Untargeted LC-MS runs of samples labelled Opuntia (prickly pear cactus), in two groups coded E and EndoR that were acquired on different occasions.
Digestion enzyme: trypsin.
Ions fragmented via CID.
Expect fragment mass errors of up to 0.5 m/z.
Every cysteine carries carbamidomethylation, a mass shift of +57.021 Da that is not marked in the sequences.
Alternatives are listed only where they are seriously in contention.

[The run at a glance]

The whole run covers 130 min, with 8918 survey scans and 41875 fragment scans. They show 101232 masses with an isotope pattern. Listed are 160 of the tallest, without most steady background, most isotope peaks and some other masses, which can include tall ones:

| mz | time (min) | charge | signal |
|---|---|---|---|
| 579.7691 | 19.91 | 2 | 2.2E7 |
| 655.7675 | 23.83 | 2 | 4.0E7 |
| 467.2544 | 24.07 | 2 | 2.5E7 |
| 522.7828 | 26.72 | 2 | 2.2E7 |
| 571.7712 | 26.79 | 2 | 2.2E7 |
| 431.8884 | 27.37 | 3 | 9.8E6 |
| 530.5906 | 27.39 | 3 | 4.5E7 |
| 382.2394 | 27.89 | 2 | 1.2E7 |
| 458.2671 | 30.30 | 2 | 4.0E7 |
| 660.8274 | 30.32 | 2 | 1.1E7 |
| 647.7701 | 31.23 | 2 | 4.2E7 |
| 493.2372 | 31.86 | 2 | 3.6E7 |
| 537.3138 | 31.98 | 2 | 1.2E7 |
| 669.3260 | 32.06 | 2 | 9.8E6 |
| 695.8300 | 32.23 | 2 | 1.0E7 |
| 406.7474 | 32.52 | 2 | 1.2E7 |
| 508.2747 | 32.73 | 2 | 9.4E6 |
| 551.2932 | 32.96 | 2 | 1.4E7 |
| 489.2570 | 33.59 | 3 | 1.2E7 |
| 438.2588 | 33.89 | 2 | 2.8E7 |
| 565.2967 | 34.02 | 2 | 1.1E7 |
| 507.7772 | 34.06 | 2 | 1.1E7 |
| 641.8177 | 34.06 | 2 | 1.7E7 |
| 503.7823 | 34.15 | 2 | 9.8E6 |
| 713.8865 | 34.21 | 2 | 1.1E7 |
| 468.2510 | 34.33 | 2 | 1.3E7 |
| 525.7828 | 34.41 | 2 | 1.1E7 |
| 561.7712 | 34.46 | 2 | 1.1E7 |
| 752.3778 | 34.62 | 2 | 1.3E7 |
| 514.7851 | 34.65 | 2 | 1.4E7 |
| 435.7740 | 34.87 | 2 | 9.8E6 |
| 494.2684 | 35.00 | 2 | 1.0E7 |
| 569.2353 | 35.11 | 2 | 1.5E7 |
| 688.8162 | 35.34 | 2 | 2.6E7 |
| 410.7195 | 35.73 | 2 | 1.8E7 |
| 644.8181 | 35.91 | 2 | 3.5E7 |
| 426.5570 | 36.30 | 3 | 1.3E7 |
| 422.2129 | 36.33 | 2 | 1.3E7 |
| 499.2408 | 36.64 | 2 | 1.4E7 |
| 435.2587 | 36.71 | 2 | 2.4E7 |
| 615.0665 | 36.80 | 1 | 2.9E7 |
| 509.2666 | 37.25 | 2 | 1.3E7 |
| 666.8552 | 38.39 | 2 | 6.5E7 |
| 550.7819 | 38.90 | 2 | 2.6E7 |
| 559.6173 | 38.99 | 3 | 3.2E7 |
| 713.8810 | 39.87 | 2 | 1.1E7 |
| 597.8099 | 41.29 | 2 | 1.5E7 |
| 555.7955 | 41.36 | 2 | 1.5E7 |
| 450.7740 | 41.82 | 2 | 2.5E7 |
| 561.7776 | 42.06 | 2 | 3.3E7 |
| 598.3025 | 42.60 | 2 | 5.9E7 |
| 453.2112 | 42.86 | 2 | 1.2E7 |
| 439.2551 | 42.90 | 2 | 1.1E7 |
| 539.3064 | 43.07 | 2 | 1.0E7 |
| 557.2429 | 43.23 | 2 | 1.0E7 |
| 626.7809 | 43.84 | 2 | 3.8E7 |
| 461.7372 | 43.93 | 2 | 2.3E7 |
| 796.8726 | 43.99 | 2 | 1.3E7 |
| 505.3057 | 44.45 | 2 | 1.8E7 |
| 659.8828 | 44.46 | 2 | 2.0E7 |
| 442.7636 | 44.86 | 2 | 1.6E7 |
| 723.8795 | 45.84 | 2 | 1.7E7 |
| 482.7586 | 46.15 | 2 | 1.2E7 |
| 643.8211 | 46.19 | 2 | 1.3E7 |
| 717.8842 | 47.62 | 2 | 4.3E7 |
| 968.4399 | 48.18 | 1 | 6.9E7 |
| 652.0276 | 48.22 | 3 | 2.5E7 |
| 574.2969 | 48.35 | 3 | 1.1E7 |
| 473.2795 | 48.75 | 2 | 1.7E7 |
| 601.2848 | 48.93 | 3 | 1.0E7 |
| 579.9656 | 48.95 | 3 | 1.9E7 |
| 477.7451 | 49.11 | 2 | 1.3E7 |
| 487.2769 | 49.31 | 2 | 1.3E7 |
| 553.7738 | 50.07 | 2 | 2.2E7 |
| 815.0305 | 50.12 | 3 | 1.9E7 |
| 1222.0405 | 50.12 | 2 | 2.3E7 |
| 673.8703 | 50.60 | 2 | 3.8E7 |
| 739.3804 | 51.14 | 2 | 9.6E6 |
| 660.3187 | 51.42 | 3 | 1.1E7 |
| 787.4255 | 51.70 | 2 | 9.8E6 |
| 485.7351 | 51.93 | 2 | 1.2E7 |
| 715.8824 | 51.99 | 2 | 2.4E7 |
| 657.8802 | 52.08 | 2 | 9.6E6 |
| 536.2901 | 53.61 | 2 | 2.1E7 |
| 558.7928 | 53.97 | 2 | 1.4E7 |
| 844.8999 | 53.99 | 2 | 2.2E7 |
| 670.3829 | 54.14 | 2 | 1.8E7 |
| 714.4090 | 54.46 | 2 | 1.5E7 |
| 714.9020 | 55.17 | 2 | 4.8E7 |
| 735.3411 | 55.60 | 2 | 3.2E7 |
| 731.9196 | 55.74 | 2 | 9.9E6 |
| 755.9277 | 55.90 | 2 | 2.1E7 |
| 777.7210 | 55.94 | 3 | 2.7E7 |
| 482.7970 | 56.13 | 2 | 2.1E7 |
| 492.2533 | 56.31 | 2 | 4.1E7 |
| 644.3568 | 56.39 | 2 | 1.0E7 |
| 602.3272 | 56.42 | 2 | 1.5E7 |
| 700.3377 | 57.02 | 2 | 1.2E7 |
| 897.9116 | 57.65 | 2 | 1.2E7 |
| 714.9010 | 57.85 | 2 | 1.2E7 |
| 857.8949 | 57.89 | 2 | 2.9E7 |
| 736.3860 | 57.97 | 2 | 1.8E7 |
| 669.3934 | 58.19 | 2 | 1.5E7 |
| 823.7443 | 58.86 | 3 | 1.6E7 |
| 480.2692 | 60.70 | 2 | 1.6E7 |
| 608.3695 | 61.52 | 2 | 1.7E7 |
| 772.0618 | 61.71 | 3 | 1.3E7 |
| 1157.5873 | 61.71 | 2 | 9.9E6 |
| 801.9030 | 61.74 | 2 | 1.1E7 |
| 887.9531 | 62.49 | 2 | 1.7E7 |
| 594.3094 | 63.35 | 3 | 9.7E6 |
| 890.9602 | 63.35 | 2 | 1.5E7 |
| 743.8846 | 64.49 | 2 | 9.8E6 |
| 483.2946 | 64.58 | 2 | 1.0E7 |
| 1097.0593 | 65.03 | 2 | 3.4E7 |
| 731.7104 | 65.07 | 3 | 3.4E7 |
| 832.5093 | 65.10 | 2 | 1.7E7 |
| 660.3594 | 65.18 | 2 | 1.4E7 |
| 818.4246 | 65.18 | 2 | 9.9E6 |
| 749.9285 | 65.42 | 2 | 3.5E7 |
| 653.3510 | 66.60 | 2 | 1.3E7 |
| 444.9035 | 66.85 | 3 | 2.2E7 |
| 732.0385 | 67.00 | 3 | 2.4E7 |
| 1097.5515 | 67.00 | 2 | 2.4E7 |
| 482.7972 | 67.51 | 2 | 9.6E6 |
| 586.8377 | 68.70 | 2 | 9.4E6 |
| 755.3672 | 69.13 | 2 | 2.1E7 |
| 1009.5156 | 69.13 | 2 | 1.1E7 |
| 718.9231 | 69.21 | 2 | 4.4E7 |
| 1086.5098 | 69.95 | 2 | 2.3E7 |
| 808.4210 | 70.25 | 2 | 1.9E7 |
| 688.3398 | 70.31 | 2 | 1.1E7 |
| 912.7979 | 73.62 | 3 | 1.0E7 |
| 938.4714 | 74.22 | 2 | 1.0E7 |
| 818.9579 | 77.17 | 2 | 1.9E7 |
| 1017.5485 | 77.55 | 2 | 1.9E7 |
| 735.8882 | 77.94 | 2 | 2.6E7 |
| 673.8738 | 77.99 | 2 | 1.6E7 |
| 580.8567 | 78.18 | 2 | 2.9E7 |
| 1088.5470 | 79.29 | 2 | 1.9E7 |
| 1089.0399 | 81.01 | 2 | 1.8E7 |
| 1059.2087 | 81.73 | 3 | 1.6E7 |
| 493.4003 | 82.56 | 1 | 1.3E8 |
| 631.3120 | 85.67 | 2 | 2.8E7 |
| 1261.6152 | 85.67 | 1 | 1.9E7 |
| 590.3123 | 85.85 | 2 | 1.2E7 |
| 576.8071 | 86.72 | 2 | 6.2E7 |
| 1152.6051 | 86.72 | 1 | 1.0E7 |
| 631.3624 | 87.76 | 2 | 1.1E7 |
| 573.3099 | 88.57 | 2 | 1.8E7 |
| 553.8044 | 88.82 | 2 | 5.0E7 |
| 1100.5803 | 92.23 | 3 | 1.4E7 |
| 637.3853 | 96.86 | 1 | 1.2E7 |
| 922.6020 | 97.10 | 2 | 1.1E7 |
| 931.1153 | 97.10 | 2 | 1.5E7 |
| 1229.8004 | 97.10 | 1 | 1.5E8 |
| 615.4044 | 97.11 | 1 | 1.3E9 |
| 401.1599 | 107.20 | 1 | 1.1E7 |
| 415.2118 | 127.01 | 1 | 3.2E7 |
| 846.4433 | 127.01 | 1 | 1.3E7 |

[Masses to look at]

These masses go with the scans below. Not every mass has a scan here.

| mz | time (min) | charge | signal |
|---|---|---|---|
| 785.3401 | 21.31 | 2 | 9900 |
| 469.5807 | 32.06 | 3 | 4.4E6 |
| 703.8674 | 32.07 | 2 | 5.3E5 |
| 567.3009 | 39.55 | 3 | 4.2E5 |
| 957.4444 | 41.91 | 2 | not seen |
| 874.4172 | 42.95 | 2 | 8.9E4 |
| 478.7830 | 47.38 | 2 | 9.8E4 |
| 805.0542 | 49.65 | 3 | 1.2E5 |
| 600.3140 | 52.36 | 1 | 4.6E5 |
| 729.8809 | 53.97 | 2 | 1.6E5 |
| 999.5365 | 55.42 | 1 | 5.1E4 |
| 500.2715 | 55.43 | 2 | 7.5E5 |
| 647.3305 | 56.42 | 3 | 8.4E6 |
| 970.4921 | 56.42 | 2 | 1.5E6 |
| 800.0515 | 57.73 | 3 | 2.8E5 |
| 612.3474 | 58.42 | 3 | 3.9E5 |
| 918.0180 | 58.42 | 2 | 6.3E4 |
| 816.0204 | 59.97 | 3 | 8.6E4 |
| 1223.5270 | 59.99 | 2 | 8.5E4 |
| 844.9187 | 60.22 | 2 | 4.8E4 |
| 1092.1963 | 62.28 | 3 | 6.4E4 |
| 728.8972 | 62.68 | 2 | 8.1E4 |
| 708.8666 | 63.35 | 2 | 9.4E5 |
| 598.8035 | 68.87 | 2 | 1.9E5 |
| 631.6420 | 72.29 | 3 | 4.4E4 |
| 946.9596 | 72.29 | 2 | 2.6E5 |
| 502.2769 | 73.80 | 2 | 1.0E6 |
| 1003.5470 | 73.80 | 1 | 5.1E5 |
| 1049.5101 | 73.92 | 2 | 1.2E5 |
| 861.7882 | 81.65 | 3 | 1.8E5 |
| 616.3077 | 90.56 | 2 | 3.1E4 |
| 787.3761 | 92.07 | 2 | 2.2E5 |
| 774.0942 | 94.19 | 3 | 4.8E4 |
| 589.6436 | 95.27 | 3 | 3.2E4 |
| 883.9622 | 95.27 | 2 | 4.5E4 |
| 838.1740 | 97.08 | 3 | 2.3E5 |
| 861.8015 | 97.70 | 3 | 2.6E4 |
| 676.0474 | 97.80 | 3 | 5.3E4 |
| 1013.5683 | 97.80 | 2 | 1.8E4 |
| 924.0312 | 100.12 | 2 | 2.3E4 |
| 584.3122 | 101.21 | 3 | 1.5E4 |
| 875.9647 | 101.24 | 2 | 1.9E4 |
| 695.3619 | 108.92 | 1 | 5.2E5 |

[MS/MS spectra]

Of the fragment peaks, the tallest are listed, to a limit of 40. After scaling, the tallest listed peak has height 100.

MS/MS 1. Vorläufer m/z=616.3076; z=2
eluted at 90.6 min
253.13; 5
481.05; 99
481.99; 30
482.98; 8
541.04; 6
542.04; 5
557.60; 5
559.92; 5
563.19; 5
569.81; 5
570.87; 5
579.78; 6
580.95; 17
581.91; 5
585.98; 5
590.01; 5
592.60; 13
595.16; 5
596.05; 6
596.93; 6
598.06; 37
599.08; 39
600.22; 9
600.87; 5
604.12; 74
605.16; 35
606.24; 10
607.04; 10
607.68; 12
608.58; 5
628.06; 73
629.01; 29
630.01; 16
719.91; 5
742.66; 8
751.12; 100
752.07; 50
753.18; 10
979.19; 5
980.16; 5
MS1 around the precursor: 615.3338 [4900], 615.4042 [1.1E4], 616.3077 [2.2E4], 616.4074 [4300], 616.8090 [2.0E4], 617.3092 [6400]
Peaks accounted for: none
Interpretation: no confident match

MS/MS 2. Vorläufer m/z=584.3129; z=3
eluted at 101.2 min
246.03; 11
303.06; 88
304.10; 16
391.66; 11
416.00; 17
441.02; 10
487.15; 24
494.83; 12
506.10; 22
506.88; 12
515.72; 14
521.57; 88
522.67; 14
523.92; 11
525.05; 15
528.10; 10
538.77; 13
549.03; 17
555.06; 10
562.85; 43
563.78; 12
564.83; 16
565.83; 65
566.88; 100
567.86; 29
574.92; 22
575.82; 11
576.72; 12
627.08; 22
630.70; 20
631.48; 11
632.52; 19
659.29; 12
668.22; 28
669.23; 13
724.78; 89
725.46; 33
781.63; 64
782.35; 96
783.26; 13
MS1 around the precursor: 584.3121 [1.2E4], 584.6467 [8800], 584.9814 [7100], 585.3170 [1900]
Peaks accounted for: y14(2+) 782.35; b13(2+) 724.78; y3 303.06; y10(2+) 562.85; y5 487.15; y9(2+) 506.10; b6 627.08; y4 416.00; y2 246.03; b5 528.10
Interpretation: GMPLEVITEFFALGAR
How sure: firm

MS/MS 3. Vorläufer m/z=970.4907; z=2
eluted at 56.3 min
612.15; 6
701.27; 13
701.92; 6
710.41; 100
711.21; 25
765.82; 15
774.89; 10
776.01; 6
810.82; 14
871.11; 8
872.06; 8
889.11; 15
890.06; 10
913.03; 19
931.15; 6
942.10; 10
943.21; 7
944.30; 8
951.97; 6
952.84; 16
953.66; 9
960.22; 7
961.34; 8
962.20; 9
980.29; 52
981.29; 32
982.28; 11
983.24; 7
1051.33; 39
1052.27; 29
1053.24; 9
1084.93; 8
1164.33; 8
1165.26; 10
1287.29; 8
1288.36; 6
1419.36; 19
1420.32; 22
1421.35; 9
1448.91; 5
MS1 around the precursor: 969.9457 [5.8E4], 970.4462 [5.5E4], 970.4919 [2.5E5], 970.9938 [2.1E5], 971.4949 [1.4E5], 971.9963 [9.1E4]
Peaks accounted for: y15(2+) 710.41; y10 980.29; y11 1051.33; y10 iso1 981.29; y11 iso1 1052.27; y18(2+) 913.03; b8 889.11; y16-H2O(2+) 765.82; y15-H2O(2+) 701.27; b9-H2O 942.10; b8 iso1 890.06; y16(2+) 774.89; y12 1164.33; p-H2O(2+) 961.34; b8-H2O 871.11; b9 960.22; y6 612.15
Interpretation: DFEEPGTLAPTGLHLGGTK
How sure: good

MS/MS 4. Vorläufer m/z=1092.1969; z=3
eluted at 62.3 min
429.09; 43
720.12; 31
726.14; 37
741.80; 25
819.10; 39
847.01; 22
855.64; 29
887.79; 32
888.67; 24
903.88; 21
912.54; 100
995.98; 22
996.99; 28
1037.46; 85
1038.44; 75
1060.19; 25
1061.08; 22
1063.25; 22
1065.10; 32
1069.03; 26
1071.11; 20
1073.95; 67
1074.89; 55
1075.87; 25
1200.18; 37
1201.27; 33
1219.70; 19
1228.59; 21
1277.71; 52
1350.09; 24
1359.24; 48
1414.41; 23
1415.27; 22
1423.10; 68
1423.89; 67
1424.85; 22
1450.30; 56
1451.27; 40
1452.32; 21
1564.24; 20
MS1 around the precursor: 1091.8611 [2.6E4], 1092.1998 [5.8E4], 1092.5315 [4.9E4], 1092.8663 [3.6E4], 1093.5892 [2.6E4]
Peaks accounted for: b17(2+) 912.54; y19(2+) 1037.46; b26(2+) 1423.10; y13 1450.30; b24(2+) 1277.71; b25(2+) 1359.24; y4 429.09; y13 iso1 1451.27; y7 819.10; b11 1200.18; b11 iso1 1201.27; y6 720.12; b14(2+) 741.80; b25-H2O(2+) 1350.09; b26-NH3(2+) or b26-H2O(2+) 1414.41; y15(2+) 847.01; b9 995.98; b17-NH3(2+) or b17-H2O(2+) 903.88; b29(2+) 1564.24
Interpretation: HAGVCLETQGFPNAVNQPNFSSVVYQPGQK with an M+1 precursor
How sure: good

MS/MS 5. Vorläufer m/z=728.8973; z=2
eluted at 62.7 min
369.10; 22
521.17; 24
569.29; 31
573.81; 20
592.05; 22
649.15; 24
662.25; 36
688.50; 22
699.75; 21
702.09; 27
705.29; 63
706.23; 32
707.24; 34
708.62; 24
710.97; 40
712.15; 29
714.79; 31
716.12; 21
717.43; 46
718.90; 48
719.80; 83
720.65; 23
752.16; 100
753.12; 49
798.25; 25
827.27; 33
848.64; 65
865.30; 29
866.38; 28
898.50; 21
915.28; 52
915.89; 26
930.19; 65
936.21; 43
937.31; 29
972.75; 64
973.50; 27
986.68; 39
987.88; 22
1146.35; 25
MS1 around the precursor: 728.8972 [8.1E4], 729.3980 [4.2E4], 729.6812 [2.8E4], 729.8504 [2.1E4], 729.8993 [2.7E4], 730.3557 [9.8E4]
Peaks accounted for: y6 752.16; p-H2O(2+) 719.80; b7 705.29; y6 iso1 753.12; y8 936.21; b7 iso1 706.23; y7 865.30; y8 iso1 937.31; y10 or b11-NH3 1146.35; b5 521.17; b6 592.05
Interpretation: [-17.0265]-QKAPIALPMETFK
How sure: good

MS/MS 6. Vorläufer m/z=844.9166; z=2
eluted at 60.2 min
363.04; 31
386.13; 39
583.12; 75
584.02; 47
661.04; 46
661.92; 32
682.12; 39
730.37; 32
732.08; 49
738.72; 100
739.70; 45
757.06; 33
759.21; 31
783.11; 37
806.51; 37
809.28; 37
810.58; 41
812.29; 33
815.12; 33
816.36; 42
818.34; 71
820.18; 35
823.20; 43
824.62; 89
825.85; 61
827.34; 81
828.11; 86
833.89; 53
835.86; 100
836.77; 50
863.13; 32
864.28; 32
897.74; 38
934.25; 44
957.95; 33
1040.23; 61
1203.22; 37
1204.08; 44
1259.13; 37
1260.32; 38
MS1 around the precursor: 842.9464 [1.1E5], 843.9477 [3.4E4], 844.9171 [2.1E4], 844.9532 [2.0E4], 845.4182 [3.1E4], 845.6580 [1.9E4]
Peaks accounted for: p-H2O(2+) 835.86; y6 732.08; y5 661.04; y8 934.25; y3 386.13; y11 1259.13; y7 863.13
Interpretation: IMANPDLAMAFQNPR
How sure: fair
Alternative assignments: IMANPDIAMAFQNPR, speculative

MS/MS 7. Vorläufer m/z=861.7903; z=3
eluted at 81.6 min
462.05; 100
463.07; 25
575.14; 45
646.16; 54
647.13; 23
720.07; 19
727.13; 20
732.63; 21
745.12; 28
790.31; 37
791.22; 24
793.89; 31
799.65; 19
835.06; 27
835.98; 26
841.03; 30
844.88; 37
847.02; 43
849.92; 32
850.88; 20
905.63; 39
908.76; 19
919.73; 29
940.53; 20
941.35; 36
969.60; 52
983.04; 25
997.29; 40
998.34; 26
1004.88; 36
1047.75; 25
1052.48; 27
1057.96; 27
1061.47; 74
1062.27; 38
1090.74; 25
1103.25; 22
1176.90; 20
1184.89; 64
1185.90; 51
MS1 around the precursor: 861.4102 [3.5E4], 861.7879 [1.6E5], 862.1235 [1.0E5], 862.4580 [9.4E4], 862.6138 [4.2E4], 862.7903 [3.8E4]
Peaks accounted for: y3 462.05; b19(2+) 1061.47; y20(2+) 1184.89; y5 646.16; b17(2+) 969.60; y4 575.14; b18(2+) 1004.88; b16(2+) 919.73; y6 745.12; b19-H2O(2+) 1052.48; y3 iso1 463.07; y17(2+) 983.04; y5 iso1 647.13; y19(2+) 1103.25; b13-H2O(2+) 732.63
Interpretation: TLYIKPPGNTYSFNELVALWEK
How sure: good

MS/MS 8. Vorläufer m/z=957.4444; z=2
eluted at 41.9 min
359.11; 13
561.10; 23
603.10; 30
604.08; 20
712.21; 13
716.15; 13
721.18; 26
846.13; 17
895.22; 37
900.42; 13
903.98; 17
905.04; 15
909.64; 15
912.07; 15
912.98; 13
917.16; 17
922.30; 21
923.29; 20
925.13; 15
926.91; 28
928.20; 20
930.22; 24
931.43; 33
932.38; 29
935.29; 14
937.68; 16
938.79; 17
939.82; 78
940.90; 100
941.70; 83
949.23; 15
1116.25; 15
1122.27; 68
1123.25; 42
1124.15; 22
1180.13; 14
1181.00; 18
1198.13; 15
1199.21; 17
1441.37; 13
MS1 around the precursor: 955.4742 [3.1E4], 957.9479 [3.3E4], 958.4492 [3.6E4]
Peaks accounted for: y5 603.10; y13(2+) 721.18; y6 716.15; b3 359.11
Interpretation: EQTDPVEQAAEINQADR
How sure: good

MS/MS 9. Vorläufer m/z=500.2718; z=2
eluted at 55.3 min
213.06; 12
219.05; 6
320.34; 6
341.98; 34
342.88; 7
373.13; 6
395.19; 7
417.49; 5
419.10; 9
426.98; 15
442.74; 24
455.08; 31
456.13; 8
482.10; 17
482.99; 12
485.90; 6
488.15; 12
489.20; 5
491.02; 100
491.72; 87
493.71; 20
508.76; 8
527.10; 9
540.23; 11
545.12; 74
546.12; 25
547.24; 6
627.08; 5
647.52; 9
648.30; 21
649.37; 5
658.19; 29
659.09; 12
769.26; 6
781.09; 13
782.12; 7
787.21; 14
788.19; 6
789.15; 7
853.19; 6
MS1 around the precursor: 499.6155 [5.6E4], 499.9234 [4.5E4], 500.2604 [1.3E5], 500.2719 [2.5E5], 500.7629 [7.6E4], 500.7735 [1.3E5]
Peaks accounted for: p-H2O(2+) 491.02; y5 545.12; b3 341.98; b4 455.08; y6 658.19; y5 iso1 546.12; y8(2+) 442.74; y7 787.21; y4 488.15; y6 iso1 659.09; b2 213.06; y5-H2O 527.10; b4 iso1 456.13; y3 373.13; b8 853.19; y7 iso1 788.19; y7-H2O 769.26; b6 627.08; y4 iso1 489.20
Interpretation: DPEIGDLLK
How sure: firm

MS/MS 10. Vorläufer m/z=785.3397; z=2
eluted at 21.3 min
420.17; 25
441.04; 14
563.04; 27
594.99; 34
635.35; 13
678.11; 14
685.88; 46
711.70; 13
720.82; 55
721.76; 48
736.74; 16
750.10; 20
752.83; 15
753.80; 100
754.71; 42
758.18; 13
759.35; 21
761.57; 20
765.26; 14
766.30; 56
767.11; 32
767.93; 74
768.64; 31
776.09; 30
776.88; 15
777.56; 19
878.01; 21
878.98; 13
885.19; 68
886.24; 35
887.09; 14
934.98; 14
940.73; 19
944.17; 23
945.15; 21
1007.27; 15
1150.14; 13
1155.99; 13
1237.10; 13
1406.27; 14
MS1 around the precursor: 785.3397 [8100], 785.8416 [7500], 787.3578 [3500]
Peaks accounted for: y13(2+) 720.82; p-H2O(2+) 776.09; b5 563.04; y4 420.17; y9 1007.27; b8 934.98; b13-NH3 1406.27; y13-H2O(2+) 711.70; b10 1150.14; b11 1237.10; y6 635.35
Interpretation: [+42.0106]-SSAQM[+15.9949]EDQSQSSVK
How sure: good

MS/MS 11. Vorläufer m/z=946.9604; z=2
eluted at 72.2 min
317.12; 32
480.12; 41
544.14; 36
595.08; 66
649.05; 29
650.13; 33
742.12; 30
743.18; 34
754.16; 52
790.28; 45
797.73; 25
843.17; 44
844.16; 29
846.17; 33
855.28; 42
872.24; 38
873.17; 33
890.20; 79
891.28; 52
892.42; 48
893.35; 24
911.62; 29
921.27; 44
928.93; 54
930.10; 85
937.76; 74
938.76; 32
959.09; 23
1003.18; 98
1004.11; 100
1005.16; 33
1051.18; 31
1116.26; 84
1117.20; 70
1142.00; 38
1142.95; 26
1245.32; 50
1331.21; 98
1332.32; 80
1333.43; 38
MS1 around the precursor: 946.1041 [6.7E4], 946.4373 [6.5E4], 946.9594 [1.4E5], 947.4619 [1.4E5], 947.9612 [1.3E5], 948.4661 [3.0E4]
Peaks accounted for: y8 1003.18; y11 1331.21; y9 1116.26; y11 iso1 1332.32; b8 890.20; p-H2O(2+) 937.76; y9 iso1 1117.20; y5 595.08; b8 iso1 891.28; y13(2+) 790.28; y7 843.17; y4 480.12; b8-H2O 872.24; b5-H2O 544.14; y3 317.12; y6 742.12; b6 649.05; y15(2+) 911.62; y7 iso1 844.16
Interpretation: ALETFSQLCTFDYGLK
How sure: firm

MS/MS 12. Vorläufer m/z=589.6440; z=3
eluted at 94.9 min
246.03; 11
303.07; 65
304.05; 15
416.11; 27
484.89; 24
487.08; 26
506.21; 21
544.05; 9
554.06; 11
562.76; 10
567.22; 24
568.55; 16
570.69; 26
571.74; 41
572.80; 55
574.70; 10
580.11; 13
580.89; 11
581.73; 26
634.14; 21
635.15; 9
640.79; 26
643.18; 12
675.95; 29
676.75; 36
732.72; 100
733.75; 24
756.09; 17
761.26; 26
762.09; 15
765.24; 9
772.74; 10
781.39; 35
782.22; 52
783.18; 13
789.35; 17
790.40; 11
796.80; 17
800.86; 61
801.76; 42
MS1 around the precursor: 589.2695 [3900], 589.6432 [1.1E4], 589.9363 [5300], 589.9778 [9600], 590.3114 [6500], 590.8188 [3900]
Relative to scan 2, the neutral mass is about 15.99 Da heavier. Recurring here: that scan's y2, y3, y4, y5, y9(2+), y10(2+) and y14(2+). Moved by the same mass, divided by the ion's charge: that scan's b5 to 544.05, b6 to 643.18, b13(2+) to 732.72.
Peaks accounted for: b13(2+) 732.72; y3 303.07; y14(2+) 782.22; y12(2+) or b12(2+) 676.75; y7 781.39; y4 416.11; y5 487.08; b11(2+) 640.79; b14(2+) 761.26; b10(2+) 567.22; y6 634.14; y9(2+) 506.21; b15(2+) 796.80; b7 756.09; b6 643.18; y2 246.03; y10(2+) 562.76; b5 544.05; y6 iso1 635.15
Interpretation: GM[+15.9949]PLEVITEFFALGAR
How sure: firm

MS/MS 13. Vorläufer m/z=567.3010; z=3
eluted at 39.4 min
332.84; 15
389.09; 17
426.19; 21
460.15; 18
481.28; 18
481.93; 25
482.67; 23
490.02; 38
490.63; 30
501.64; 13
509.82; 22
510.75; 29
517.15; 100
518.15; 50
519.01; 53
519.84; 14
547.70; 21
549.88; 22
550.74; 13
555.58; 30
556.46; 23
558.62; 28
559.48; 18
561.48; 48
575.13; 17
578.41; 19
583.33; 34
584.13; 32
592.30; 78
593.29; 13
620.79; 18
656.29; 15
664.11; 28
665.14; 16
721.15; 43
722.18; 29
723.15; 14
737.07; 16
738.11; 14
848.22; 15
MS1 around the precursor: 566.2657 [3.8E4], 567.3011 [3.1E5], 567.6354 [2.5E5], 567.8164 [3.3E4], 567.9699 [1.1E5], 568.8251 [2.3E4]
Peaks accounted for: y5 517.15; b11(2+) 592.30; b10(2+) 519.01; p-H2O(3+) 561.48; y7 721.15; b9(2+) 490.02; b11-H2O(2+) 583.33; y6 664.11; b10-H2O(2+) 509.82; b8(2+) 426.19; y4 460.15; b9-H2O(2+) 481.28; b12(2+) 620.79; y3 389.09; b7 737.07; b13(2+) 656.29
Interpretation: TNVHSVVNQGFGATIR
How sure: good

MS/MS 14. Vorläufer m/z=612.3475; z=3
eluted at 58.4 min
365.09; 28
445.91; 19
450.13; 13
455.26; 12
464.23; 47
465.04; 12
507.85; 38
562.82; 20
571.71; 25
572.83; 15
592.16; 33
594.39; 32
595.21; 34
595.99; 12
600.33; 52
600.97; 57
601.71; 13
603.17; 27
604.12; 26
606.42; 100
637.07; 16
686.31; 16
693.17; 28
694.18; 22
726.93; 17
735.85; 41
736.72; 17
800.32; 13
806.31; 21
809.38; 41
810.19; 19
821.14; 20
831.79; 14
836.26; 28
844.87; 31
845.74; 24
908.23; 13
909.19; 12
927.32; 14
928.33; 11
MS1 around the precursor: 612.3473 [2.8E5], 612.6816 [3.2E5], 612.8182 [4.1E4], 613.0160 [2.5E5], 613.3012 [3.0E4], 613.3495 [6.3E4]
Peaks accounted for: p-H2O(3+) 606.42; y4 or b9(2+) 464.23; b15(2+) 809.38; b14(2+) 735.85; b10(2+) 507.85; y5 592.16; b16(2+) 844.87; y3 365.09; y6 693.17; b11(2+) 571.71; y7 821.14; b11-H2O(2+) 562.82; b14-H2O(2+) 726.93; b13(2+) 686.31; b9 927.32; b15-H2O(2+) 800.32; y8 908.23
Interpretation: KLLSSLGDLSQTQVFAK
How sure: firm

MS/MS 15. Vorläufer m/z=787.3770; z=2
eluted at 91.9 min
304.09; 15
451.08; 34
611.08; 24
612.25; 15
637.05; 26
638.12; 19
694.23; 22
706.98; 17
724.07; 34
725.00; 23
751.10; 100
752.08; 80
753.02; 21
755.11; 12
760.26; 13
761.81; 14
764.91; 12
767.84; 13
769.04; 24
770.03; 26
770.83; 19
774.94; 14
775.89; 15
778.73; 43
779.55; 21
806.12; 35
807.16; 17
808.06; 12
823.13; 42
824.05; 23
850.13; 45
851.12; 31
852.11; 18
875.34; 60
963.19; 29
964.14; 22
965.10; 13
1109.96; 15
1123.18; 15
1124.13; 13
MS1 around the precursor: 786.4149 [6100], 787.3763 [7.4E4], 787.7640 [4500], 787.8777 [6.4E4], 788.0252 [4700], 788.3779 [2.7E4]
Peaks accounted for: y5 751.10; y6 850.13; b7 823.13; b7-NH3 806.12; y3 451.08; b6 724.07; y6 iso1 851.12; y7 963.19; y4 637.05; b5 611.08; b7 iso1 824.05; y10(2+) 694.23; y7 iso1 964.14; b6-NH3 706.98; b7-NH3 iso1 807.16; y2 304.09; b9 1123.18; b9 iso1 1124.13
Interpretation: DAYNFLVNWFER
How sure: firm

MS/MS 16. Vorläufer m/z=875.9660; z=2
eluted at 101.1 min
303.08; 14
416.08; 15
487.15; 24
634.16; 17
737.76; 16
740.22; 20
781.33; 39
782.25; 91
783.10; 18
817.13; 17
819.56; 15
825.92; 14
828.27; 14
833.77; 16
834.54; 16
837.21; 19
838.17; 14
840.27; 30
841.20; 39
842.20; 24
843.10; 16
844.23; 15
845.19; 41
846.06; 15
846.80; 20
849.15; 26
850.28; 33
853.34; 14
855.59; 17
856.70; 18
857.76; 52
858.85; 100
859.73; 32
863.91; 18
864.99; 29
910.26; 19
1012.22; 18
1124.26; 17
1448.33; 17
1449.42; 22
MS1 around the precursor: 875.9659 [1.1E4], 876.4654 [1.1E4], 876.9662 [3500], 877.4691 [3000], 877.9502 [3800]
The same neutral mass as scan 2, at another charge and at about the same time. Recurring here: that scan's y3, y4, y5 and y14(2+).
Peaks accounted for: y14(2+) 782.25; b8 841.20; y7 781.33; b8 iso1 842.20; y5 487.15; b7 740.22; y8 910.26; y6 634.16; y10 1124.26; y4 416.08; y3 303.08
Interpretation: GMPLEVITEFFALGAR
How sure: firm

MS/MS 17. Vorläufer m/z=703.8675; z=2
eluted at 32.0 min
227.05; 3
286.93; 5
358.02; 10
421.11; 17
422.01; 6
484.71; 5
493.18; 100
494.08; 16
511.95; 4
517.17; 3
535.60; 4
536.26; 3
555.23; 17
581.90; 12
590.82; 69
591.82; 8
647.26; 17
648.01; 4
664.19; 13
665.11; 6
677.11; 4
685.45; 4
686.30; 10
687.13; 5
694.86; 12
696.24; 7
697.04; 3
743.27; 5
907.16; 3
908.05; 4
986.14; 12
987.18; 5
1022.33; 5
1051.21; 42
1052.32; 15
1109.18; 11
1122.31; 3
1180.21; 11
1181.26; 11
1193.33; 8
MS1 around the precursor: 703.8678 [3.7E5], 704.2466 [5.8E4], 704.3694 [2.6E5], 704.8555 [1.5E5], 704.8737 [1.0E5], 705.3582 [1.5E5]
Peaks accounted for: y10(2+) 590.82; y9(2+) 555.23; y11(2+) or y5-NH3 647.26; y3 421.11; y5 664.19; p-H2O(2+) 694.86; b9 986.14; y10 1180.21; y9 1109.18; y10 iso1 1181.26; y3 iso1 422.01; y5 iso1 665.11; b9 iso1 987.18; y8 1022.33; b7 743.27; b2 227.05; y4 536.26; y7 907.16
Interpretation: ILASDQDKDFVR
How sure: firm

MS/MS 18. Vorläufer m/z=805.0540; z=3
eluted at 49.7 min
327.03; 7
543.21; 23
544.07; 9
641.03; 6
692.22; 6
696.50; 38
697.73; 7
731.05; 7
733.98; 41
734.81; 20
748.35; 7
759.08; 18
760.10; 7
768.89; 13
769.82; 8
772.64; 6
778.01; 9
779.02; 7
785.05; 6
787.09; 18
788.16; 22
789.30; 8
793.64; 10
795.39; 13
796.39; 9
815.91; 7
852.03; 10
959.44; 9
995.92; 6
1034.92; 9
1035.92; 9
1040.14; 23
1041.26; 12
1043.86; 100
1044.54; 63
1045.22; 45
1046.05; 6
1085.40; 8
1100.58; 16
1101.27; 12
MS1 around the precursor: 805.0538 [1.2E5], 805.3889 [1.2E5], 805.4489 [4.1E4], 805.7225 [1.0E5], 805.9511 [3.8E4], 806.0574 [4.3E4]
Peaks accounted for: y20(2+) 1043.86; b21-H2O(2+) 1045.22; y21(3+) 733.98; y20(3+) 696.50; y21(2+) 1100.58; b15(2+) 768.89; y7 748.35; b3 327.03; y19(2+) 995.92
Interpretation: VNLPNGDM[+15.9949]VGHTGDIEATVVACK
How sure: good

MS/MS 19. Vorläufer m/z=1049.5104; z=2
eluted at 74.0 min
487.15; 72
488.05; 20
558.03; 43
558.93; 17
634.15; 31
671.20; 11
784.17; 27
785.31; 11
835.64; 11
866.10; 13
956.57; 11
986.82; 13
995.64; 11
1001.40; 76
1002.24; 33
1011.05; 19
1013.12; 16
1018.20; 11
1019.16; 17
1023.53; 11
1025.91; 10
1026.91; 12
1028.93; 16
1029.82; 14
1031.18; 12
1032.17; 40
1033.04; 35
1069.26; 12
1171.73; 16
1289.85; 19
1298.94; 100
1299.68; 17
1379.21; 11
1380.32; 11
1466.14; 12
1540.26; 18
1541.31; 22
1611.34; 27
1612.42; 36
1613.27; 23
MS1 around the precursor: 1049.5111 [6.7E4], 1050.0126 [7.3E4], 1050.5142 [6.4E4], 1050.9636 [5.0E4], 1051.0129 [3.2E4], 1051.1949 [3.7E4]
Peaks accounted for: y4 487.15; y5 558.03; b15 1611.34; y7 784.17; y4 iso1 488.05; b9-H2O 1011.05; b14 1540.26; y5 iso1 558.93; b8 866.10; y10 1069.26; y7 iso1 785.31; y6 671.20
Interpretation: FEDAANAFYEGVLLAPENK
How sure: good

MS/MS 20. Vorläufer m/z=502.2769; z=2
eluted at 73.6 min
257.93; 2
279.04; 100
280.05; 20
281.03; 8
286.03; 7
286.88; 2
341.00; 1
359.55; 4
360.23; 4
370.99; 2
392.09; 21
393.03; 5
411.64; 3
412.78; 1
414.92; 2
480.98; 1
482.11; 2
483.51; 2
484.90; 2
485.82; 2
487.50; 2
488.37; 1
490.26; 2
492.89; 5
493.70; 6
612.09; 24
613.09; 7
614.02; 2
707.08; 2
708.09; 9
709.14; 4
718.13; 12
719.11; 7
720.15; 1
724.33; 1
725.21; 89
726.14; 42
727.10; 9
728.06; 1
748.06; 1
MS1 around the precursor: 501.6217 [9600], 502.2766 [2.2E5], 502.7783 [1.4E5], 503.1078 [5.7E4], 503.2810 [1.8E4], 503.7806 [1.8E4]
Peaks accounted for: y2 279.04; b7 725.21; b7 iso1 726.14; b6 612.09; y3 392.09; b7-NH3 708.09; b6 iso1 613.09; y3 iso1 393.03; b7-NH3 iso1 709.14; b5-NH3 482.11
Interpretation: AALDQLLPY
How sure: good

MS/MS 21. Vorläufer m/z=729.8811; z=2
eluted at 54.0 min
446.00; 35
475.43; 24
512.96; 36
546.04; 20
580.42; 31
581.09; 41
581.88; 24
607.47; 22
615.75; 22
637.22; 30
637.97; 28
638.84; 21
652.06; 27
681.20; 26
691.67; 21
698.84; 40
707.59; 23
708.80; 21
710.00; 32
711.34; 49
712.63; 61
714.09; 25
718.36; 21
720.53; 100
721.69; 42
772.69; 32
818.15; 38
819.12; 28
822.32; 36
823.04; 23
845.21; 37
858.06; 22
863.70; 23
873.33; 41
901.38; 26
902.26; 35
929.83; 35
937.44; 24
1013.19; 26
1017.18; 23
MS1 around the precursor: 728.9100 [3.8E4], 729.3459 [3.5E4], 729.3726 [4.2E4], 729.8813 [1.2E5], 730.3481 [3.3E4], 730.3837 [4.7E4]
Peaks accounted for: p-H2O(2+) 720.53; y8 818.15; b6 512.96; y4 446.00; y12(2+) 580.42; b11 1013.19; y7-NH3 714.09; y10 1017.18; y13(2+) 615.75
Interpretation: DLAAAAQSGDLSALR
How sure: good

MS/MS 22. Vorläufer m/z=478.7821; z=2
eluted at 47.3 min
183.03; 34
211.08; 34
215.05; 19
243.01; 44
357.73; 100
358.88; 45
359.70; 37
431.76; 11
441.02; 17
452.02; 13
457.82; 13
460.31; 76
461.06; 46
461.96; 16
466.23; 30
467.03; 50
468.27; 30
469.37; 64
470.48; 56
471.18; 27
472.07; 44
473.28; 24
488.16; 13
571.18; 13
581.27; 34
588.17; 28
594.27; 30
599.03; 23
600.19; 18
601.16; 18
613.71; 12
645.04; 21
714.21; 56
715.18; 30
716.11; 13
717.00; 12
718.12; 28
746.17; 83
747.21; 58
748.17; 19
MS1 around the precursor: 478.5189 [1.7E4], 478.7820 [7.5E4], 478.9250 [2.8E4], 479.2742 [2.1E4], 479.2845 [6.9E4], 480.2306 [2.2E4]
Peaks accounted for: y7 746.17; p-H2O(2+) 469.37; a2 183.03; b2 211.08; y4 471.18; y6 599.03
Interpretation: PLFGANLPK
How sure: tentative

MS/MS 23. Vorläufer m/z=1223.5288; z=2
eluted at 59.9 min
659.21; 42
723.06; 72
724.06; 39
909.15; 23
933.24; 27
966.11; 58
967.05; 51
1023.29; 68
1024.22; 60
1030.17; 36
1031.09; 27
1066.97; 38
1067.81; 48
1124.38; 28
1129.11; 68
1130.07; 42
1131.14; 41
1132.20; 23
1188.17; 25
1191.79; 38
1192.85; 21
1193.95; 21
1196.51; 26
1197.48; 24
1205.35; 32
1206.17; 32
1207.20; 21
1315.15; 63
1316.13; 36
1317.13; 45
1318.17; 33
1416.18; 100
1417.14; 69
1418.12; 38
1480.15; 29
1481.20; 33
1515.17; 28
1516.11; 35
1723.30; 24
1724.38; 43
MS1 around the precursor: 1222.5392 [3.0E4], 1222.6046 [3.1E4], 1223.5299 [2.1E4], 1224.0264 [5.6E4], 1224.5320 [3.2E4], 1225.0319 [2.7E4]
Peaks accounted for: y12 1416.18; y6 723.06; y12 iso1 1417.14; y17(2+) 1023.29; y9 1129.11; y11 1315.15; y8 966.11; b12 1317.13; y9 iso1 1130.07; y6 iso1 724.06; y18(2+) 1066.97; b9 1030.17; y11 iso1 1316.13; b13 iso1 1481.20; b12 iso1 1318.17; b13 1480.15; y19(2+) 1124.38; y13 1515.17; b9 iso1 1031.09; b11 1188.17; b15 1723.30; y7 909.15
Interpretation: VVDSPCCLVTGEYGWSANM[+15.9949]ER
How sure: firm

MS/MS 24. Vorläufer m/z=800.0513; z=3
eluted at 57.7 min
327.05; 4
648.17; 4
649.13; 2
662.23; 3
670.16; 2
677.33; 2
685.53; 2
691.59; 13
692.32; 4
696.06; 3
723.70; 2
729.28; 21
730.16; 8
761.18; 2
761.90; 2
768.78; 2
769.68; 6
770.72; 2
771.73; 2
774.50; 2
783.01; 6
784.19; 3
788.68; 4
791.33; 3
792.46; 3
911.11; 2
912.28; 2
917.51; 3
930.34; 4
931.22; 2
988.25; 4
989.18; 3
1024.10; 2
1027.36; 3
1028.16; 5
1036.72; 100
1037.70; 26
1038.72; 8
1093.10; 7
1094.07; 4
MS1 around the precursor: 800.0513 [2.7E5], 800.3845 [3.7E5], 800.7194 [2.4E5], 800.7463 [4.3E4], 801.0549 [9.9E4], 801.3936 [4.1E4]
Against scan 18, the neutral mass is about 15.01 Da lighter. Recurring here: that scan's b3. Moved by the same mass, divided by the ion's charge: that scan's y19(2+) to 988.25, y20(2+) to 1036.72, y20(3+) to 691.59, y21(2+) to 1093.10.
Peaks accounted for: y20(2+) 1036.72; y14(2+) or y21(3+) 729.28; y20(3+) 691.59; y21(2+) 1093.10; y18(2+) 930.34; b3 327.05; y19(2+) 988.25; y6 677.33
Interpretation: VNLPN[+0.9840]GDMVGHTGDIEATVVACK
How sure: fair

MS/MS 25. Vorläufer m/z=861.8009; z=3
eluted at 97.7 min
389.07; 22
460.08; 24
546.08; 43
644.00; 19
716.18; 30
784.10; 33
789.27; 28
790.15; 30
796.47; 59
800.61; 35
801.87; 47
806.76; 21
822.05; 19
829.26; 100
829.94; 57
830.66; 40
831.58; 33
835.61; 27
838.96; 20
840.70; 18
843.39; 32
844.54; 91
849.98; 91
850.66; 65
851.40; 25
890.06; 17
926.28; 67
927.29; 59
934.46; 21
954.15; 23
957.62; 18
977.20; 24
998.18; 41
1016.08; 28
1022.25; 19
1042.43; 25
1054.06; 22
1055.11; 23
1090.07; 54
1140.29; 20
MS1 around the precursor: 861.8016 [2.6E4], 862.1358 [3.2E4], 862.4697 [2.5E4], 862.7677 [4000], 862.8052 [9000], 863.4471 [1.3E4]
Peaks accounted for: y8 829.26; y9 926.28; y5 or b5 546.08; y15(2+) 784.10; y7 716.18; b17(2+) 934.46; y16(2+) 840.70
Interpretation: TSIEDLDELSTLLQVPLVAGTVNR
How sure: speculative

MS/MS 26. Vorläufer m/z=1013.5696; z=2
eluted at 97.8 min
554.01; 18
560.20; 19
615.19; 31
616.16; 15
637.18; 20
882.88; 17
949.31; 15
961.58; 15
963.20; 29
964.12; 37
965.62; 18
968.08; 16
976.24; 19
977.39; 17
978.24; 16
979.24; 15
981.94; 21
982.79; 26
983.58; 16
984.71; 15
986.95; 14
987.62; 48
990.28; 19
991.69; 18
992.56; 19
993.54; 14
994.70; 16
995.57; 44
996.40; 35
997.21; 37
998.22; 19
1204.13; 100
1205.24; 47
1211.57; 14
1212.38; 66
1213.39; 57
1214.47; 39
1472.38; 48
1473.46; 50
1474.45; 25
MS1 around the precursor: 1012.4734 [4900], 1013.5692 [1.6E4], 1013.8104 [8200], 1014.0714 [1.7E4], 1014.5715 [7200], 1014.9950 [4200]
Peaks accounted for: y13 iso1 1473.46; y13 1472.38; b8 964.12; y5 560.20; b4 554.01; y8 949.31
Interpretation: YVYQPIEALYLLVVTNK
How sure: good

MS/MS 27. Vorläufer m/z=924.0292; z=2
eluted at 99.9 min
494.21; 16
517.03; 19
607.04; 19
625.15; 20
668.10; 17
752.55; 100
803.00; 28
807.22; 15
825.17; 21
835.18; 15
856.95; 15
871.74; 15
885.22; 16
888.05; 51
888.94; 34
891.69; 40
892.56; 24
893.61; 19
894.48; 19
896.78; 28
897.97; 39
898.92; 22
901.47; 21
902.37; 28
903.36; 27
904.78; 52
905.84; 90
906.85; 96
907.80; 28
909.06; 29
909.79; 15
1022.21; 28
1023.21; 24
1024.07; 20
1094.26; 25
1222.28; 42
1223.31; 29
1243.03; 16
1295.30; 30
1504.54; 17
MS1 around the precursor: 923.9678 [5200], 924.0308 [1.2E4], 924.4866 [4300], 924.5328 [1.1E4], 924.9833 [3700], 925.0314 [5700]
Peaks accounted for: y14(2+) 752.55; y11 1222.28; y8 909.06; y11 iso1 1223.31; y9 1022.21; y15(2+) 803.00; b8 825.17; b6 625.15; b6-H2O 607.04; y6 668.10; b8-H2O 807.22
Interpretation: ELTPAITVLQLFLSSSK
How sure: tentative

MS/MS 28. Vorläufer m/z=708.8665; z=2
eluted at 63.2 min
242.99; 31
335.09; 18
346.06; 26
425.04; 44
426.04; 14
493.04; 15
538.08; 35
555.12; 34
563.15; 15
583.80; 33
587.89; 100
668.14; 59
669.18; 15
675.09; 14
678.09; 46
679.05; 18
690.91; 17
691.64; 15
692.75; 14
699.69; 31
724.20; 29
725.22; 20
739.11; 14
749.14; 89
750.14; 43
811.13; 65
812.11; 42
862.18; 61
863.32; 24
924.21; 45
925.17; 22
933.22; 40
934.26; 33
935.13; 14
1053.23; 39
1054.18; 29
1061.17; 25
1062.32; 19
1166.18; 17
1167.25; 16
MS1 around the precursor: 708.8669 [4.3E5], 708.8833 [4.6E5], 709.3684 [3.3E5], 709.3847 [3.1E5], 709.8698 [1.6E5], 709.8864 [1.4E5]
Peaks accounted for: y7 811.13; y8 924.21; y3 425.04; y7 iso1 812.11; y9 1053.23; y4 538.08; y10(2+) 583.80; p-H2O(2+) 699.69; y9 iso1 1054.18; y6 724.20; b3-H2O 346.06; y8 iso1 925.17; y10 1166.18; b4 493.04; b6-H2O 675.09; y3 iso1 426.04
Interpretation: YSIELSSVLYDK
How sure: firm

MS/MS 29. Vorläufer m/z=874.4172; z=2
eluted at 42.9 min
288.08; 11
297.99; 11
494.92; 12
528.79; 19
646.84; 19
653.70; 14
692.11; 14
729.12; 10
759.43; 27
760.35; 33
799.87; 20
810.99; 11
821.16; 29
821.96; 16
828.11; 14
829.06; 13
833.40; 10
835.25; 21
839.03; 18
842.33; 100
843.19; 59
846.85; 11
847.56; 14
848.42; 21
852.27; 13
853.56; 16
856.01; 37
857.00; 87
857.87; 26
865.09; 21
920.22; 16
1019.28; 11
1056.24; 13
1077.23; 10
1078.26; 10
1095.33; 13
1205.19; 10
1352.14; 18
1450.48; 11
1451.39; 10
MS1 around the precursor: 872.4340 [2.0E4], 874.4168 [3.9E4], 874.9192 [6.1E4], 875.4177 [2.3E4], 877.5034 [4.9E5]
Peaks accounted for: y7 821.16; p-H2O(2+) 865.09; b9(2+) 528.79; y8 920.22; y6 692.11; b7 828.11; b9 1056.24; b10-H2O 1095.33; b2 297.99; y13 1450.48; y9 1019.28; y13 iso1 1451.39; b6 729.12
Interpretation: HCVFGQVVEGM[+15.9949]DVVR
How sure: good

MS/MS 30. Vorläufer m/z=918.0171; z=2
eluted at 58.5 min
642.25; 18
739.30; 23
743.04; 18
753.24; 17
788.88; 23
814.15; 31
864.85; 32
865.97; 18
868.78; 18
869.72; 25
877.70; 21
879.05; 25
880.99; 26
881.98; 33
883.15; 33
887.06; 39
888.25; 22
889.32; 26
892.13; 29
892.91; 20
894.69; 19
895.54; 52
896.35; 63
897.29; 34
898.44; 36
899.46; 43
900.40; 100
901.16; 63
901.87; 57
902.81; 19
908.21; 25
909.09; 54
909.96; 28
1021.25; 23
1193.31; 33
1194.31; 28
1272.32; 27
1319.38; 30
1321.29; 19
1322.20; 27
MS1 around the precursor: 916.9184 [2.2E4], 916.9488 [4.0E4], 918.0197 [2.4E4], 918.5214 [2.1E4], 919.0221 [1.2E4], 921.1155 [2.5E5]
Peaks accounted for: p-H2O(2+) 909.09; y11 1193.31; b8 814.15; y11 iso1 1194.31; y8 908.21; y9 1021.25; b6 642.25
Interpretation: KLLSSLGDLSQTQVFAK
How sure: tentative

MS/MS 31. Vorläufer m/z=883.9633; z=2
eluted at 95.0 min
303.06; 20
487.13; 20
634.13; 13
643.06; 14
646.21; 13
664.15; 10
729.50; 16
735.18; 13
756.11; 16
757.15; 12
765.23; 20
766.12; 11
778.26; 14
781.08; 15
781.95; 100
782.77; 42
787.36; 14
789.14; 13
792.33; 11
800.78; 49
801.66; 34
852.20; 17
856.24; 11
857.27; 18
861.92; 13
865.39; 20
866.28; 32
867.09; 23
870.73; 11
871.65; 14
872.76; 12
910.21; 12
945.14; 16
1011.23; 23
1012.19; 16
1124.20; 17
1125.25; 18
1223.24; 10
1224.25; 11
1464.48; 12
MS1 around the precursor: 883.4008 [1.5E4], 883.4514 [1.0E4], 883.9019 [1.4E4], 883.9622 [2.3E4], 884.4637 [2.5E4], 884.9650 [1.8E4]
The same neutral mass as scan 12, in a different charge state and at about the same time. Shared peaks include that scan's b6, b7, y3, y5, y6, y7 and y14(2+).
Peaks accounted for: y14(2+) 781.95; y9 1011.23; y5 487.13; y3 303.06; b8 857.27; y10 1124.20; b7 756.11; y9 iso1 1012.19; y7 781.08; b6 643.06; y6 634.13; b13 1464.48; y8 910.21; y11 1223.24
Interpretation: GM[+15.9949]PLEVITEFFALGAR
How sure: firm

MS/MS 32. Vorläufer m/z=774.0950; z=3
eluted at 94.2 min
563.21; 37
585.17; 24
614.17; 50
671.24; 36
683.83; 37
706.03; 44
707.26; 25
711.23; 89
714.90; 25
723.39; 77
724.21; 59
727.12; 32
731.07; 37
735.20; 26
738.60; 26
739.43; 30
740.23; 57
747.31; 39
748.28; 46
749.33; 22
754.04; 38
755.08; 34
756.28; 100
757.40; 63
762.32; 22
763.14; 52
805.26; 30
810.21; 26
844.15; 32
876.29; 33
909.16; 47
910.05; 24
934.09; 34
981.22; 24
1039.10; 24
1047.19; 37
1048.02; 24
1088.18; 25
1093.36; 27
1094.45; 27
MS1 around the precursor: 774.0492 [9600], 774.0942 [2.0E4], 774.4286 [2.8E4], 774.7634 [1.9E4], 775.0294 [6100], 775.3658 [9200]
Peaks accounted for: y15(2+) 756.28; b7 711.23; y12(2+) 614.17; y9 909.16; y13(2+) 671.24; y19(2+) 934.09; y14(2+) 727.12; y16(2+) 805.26; b11 1093.36; b8 810.21; b15(2+) 735.20; y9 iso1 910.05
Interpretation: IINIASVVGLIGNFGQANYSAAK
How sure: good

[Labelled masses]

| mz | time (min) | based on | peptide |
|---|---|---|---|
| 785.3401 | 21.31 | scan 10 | [+42.0106]-SSAQM[+15.9949]EDQSQSSVK |
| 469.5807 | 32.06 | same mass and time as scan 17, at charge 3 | ILASDQDKDFVR |
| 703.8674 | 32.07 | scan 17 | ILASDQDKDFVR |
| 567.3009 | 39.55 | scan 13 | TNVHSVVNQGFGATIR |
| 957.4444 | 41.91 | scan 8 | EQTDPVEQAAEINQADR |
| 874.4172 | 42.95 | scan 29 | HCVFGQVVEGM[+15.9949]DVVR |
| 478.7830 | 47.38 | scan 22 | PLFGANLPK (uncertain) |
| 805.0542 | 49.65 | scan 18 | VNLPNGDM[+15.9949]VGHTGDIEATVVACK |
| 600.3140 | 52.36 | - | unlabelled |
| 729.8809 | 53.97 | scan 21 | DLAAAAQSGDLSALR |
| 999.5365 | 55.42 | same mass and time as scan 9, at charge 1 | DPEIGDLLK |
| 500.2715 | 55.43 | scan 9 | DPEIGDLLK |
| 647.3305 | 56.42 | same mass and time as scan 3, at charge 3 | DFEEPGTLAPTGLHLGGTK |
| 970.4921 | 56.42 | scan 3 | DFEEPGTLAPTGLHLGGTK |
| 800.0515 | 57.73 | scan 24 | VNLPN[+0.9840]GDMVGHTGDIEATVVACK (uncertain) |
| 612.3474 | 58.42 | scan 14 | KLLSSLGDLSQTQVFAK |
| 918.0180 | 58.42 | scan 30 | KLLSSLGDLSQTQVFAK (uncertain) |
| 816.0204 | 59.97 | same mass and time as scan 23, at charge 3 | VVDSPCCLVTGEYGWSANM[+15.9949]ER |
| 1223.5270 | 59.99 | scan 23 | VVDSPCCLVTGEYGWSANM[+15.9949]ER |
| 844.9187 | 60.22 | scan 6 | IMANPDLAMAFQNPR (I or L uncertain) |
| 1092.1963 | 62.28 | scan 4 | HAGVCLETQGFPNAVNQPNFSSVVYQPGQK with an M+1 precursor |
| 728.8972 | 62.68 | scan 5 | [-17.0265]-QKAPIALPMETFK |
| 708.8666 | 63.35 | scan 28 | YSIELSSVLYDK |
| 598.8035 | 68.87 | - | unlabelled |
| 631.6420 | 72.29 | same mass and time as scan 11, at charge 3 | ALETFSQLCTFDYGLK |
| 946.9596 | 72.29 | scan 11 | ALETFSQLCTFDYGLK |
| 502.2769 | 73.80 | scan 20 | AALDQLLPY |
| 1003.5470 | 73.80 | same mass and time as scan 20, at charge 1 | AALDQLLPY |
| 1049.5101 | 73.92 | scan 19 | FEDAANAFYEGVLLAPENK |
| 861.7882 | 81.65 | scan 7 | TLYIKPPGNTYSFNELVALWEK |
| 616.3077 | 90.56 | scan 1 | unlabelled |
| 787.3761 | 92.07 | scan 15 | DAYNFLVNWFER |
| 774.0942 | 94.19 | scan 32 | IINIASVVGLIGNFGQANYSAAK |
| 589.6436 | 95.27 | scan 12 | GM[+15.9949]PLEVITEFFALGAR |
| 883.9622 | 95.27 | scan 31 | GM[+15.9949]PLEVITEFFALGAR |
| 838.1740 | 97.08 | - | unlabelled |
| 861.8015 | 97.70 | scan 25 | TSIEDLDELSTLLQVPLVAGTVNR (only a guess) |
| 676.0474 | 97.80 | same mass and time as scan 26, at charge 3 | YVYQPIEALYLLVVTNK |
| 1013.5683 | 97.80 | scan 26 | YVYQPIEALYLLVVTNK |
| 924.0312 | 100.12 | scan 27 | ELTPAITVLQLFLSSSK (only a guess) |
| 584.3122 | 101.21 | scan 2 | GMPLEVITEFFALGAR |
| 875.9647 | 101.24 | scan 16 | GMPLEVITEFFALGAR |
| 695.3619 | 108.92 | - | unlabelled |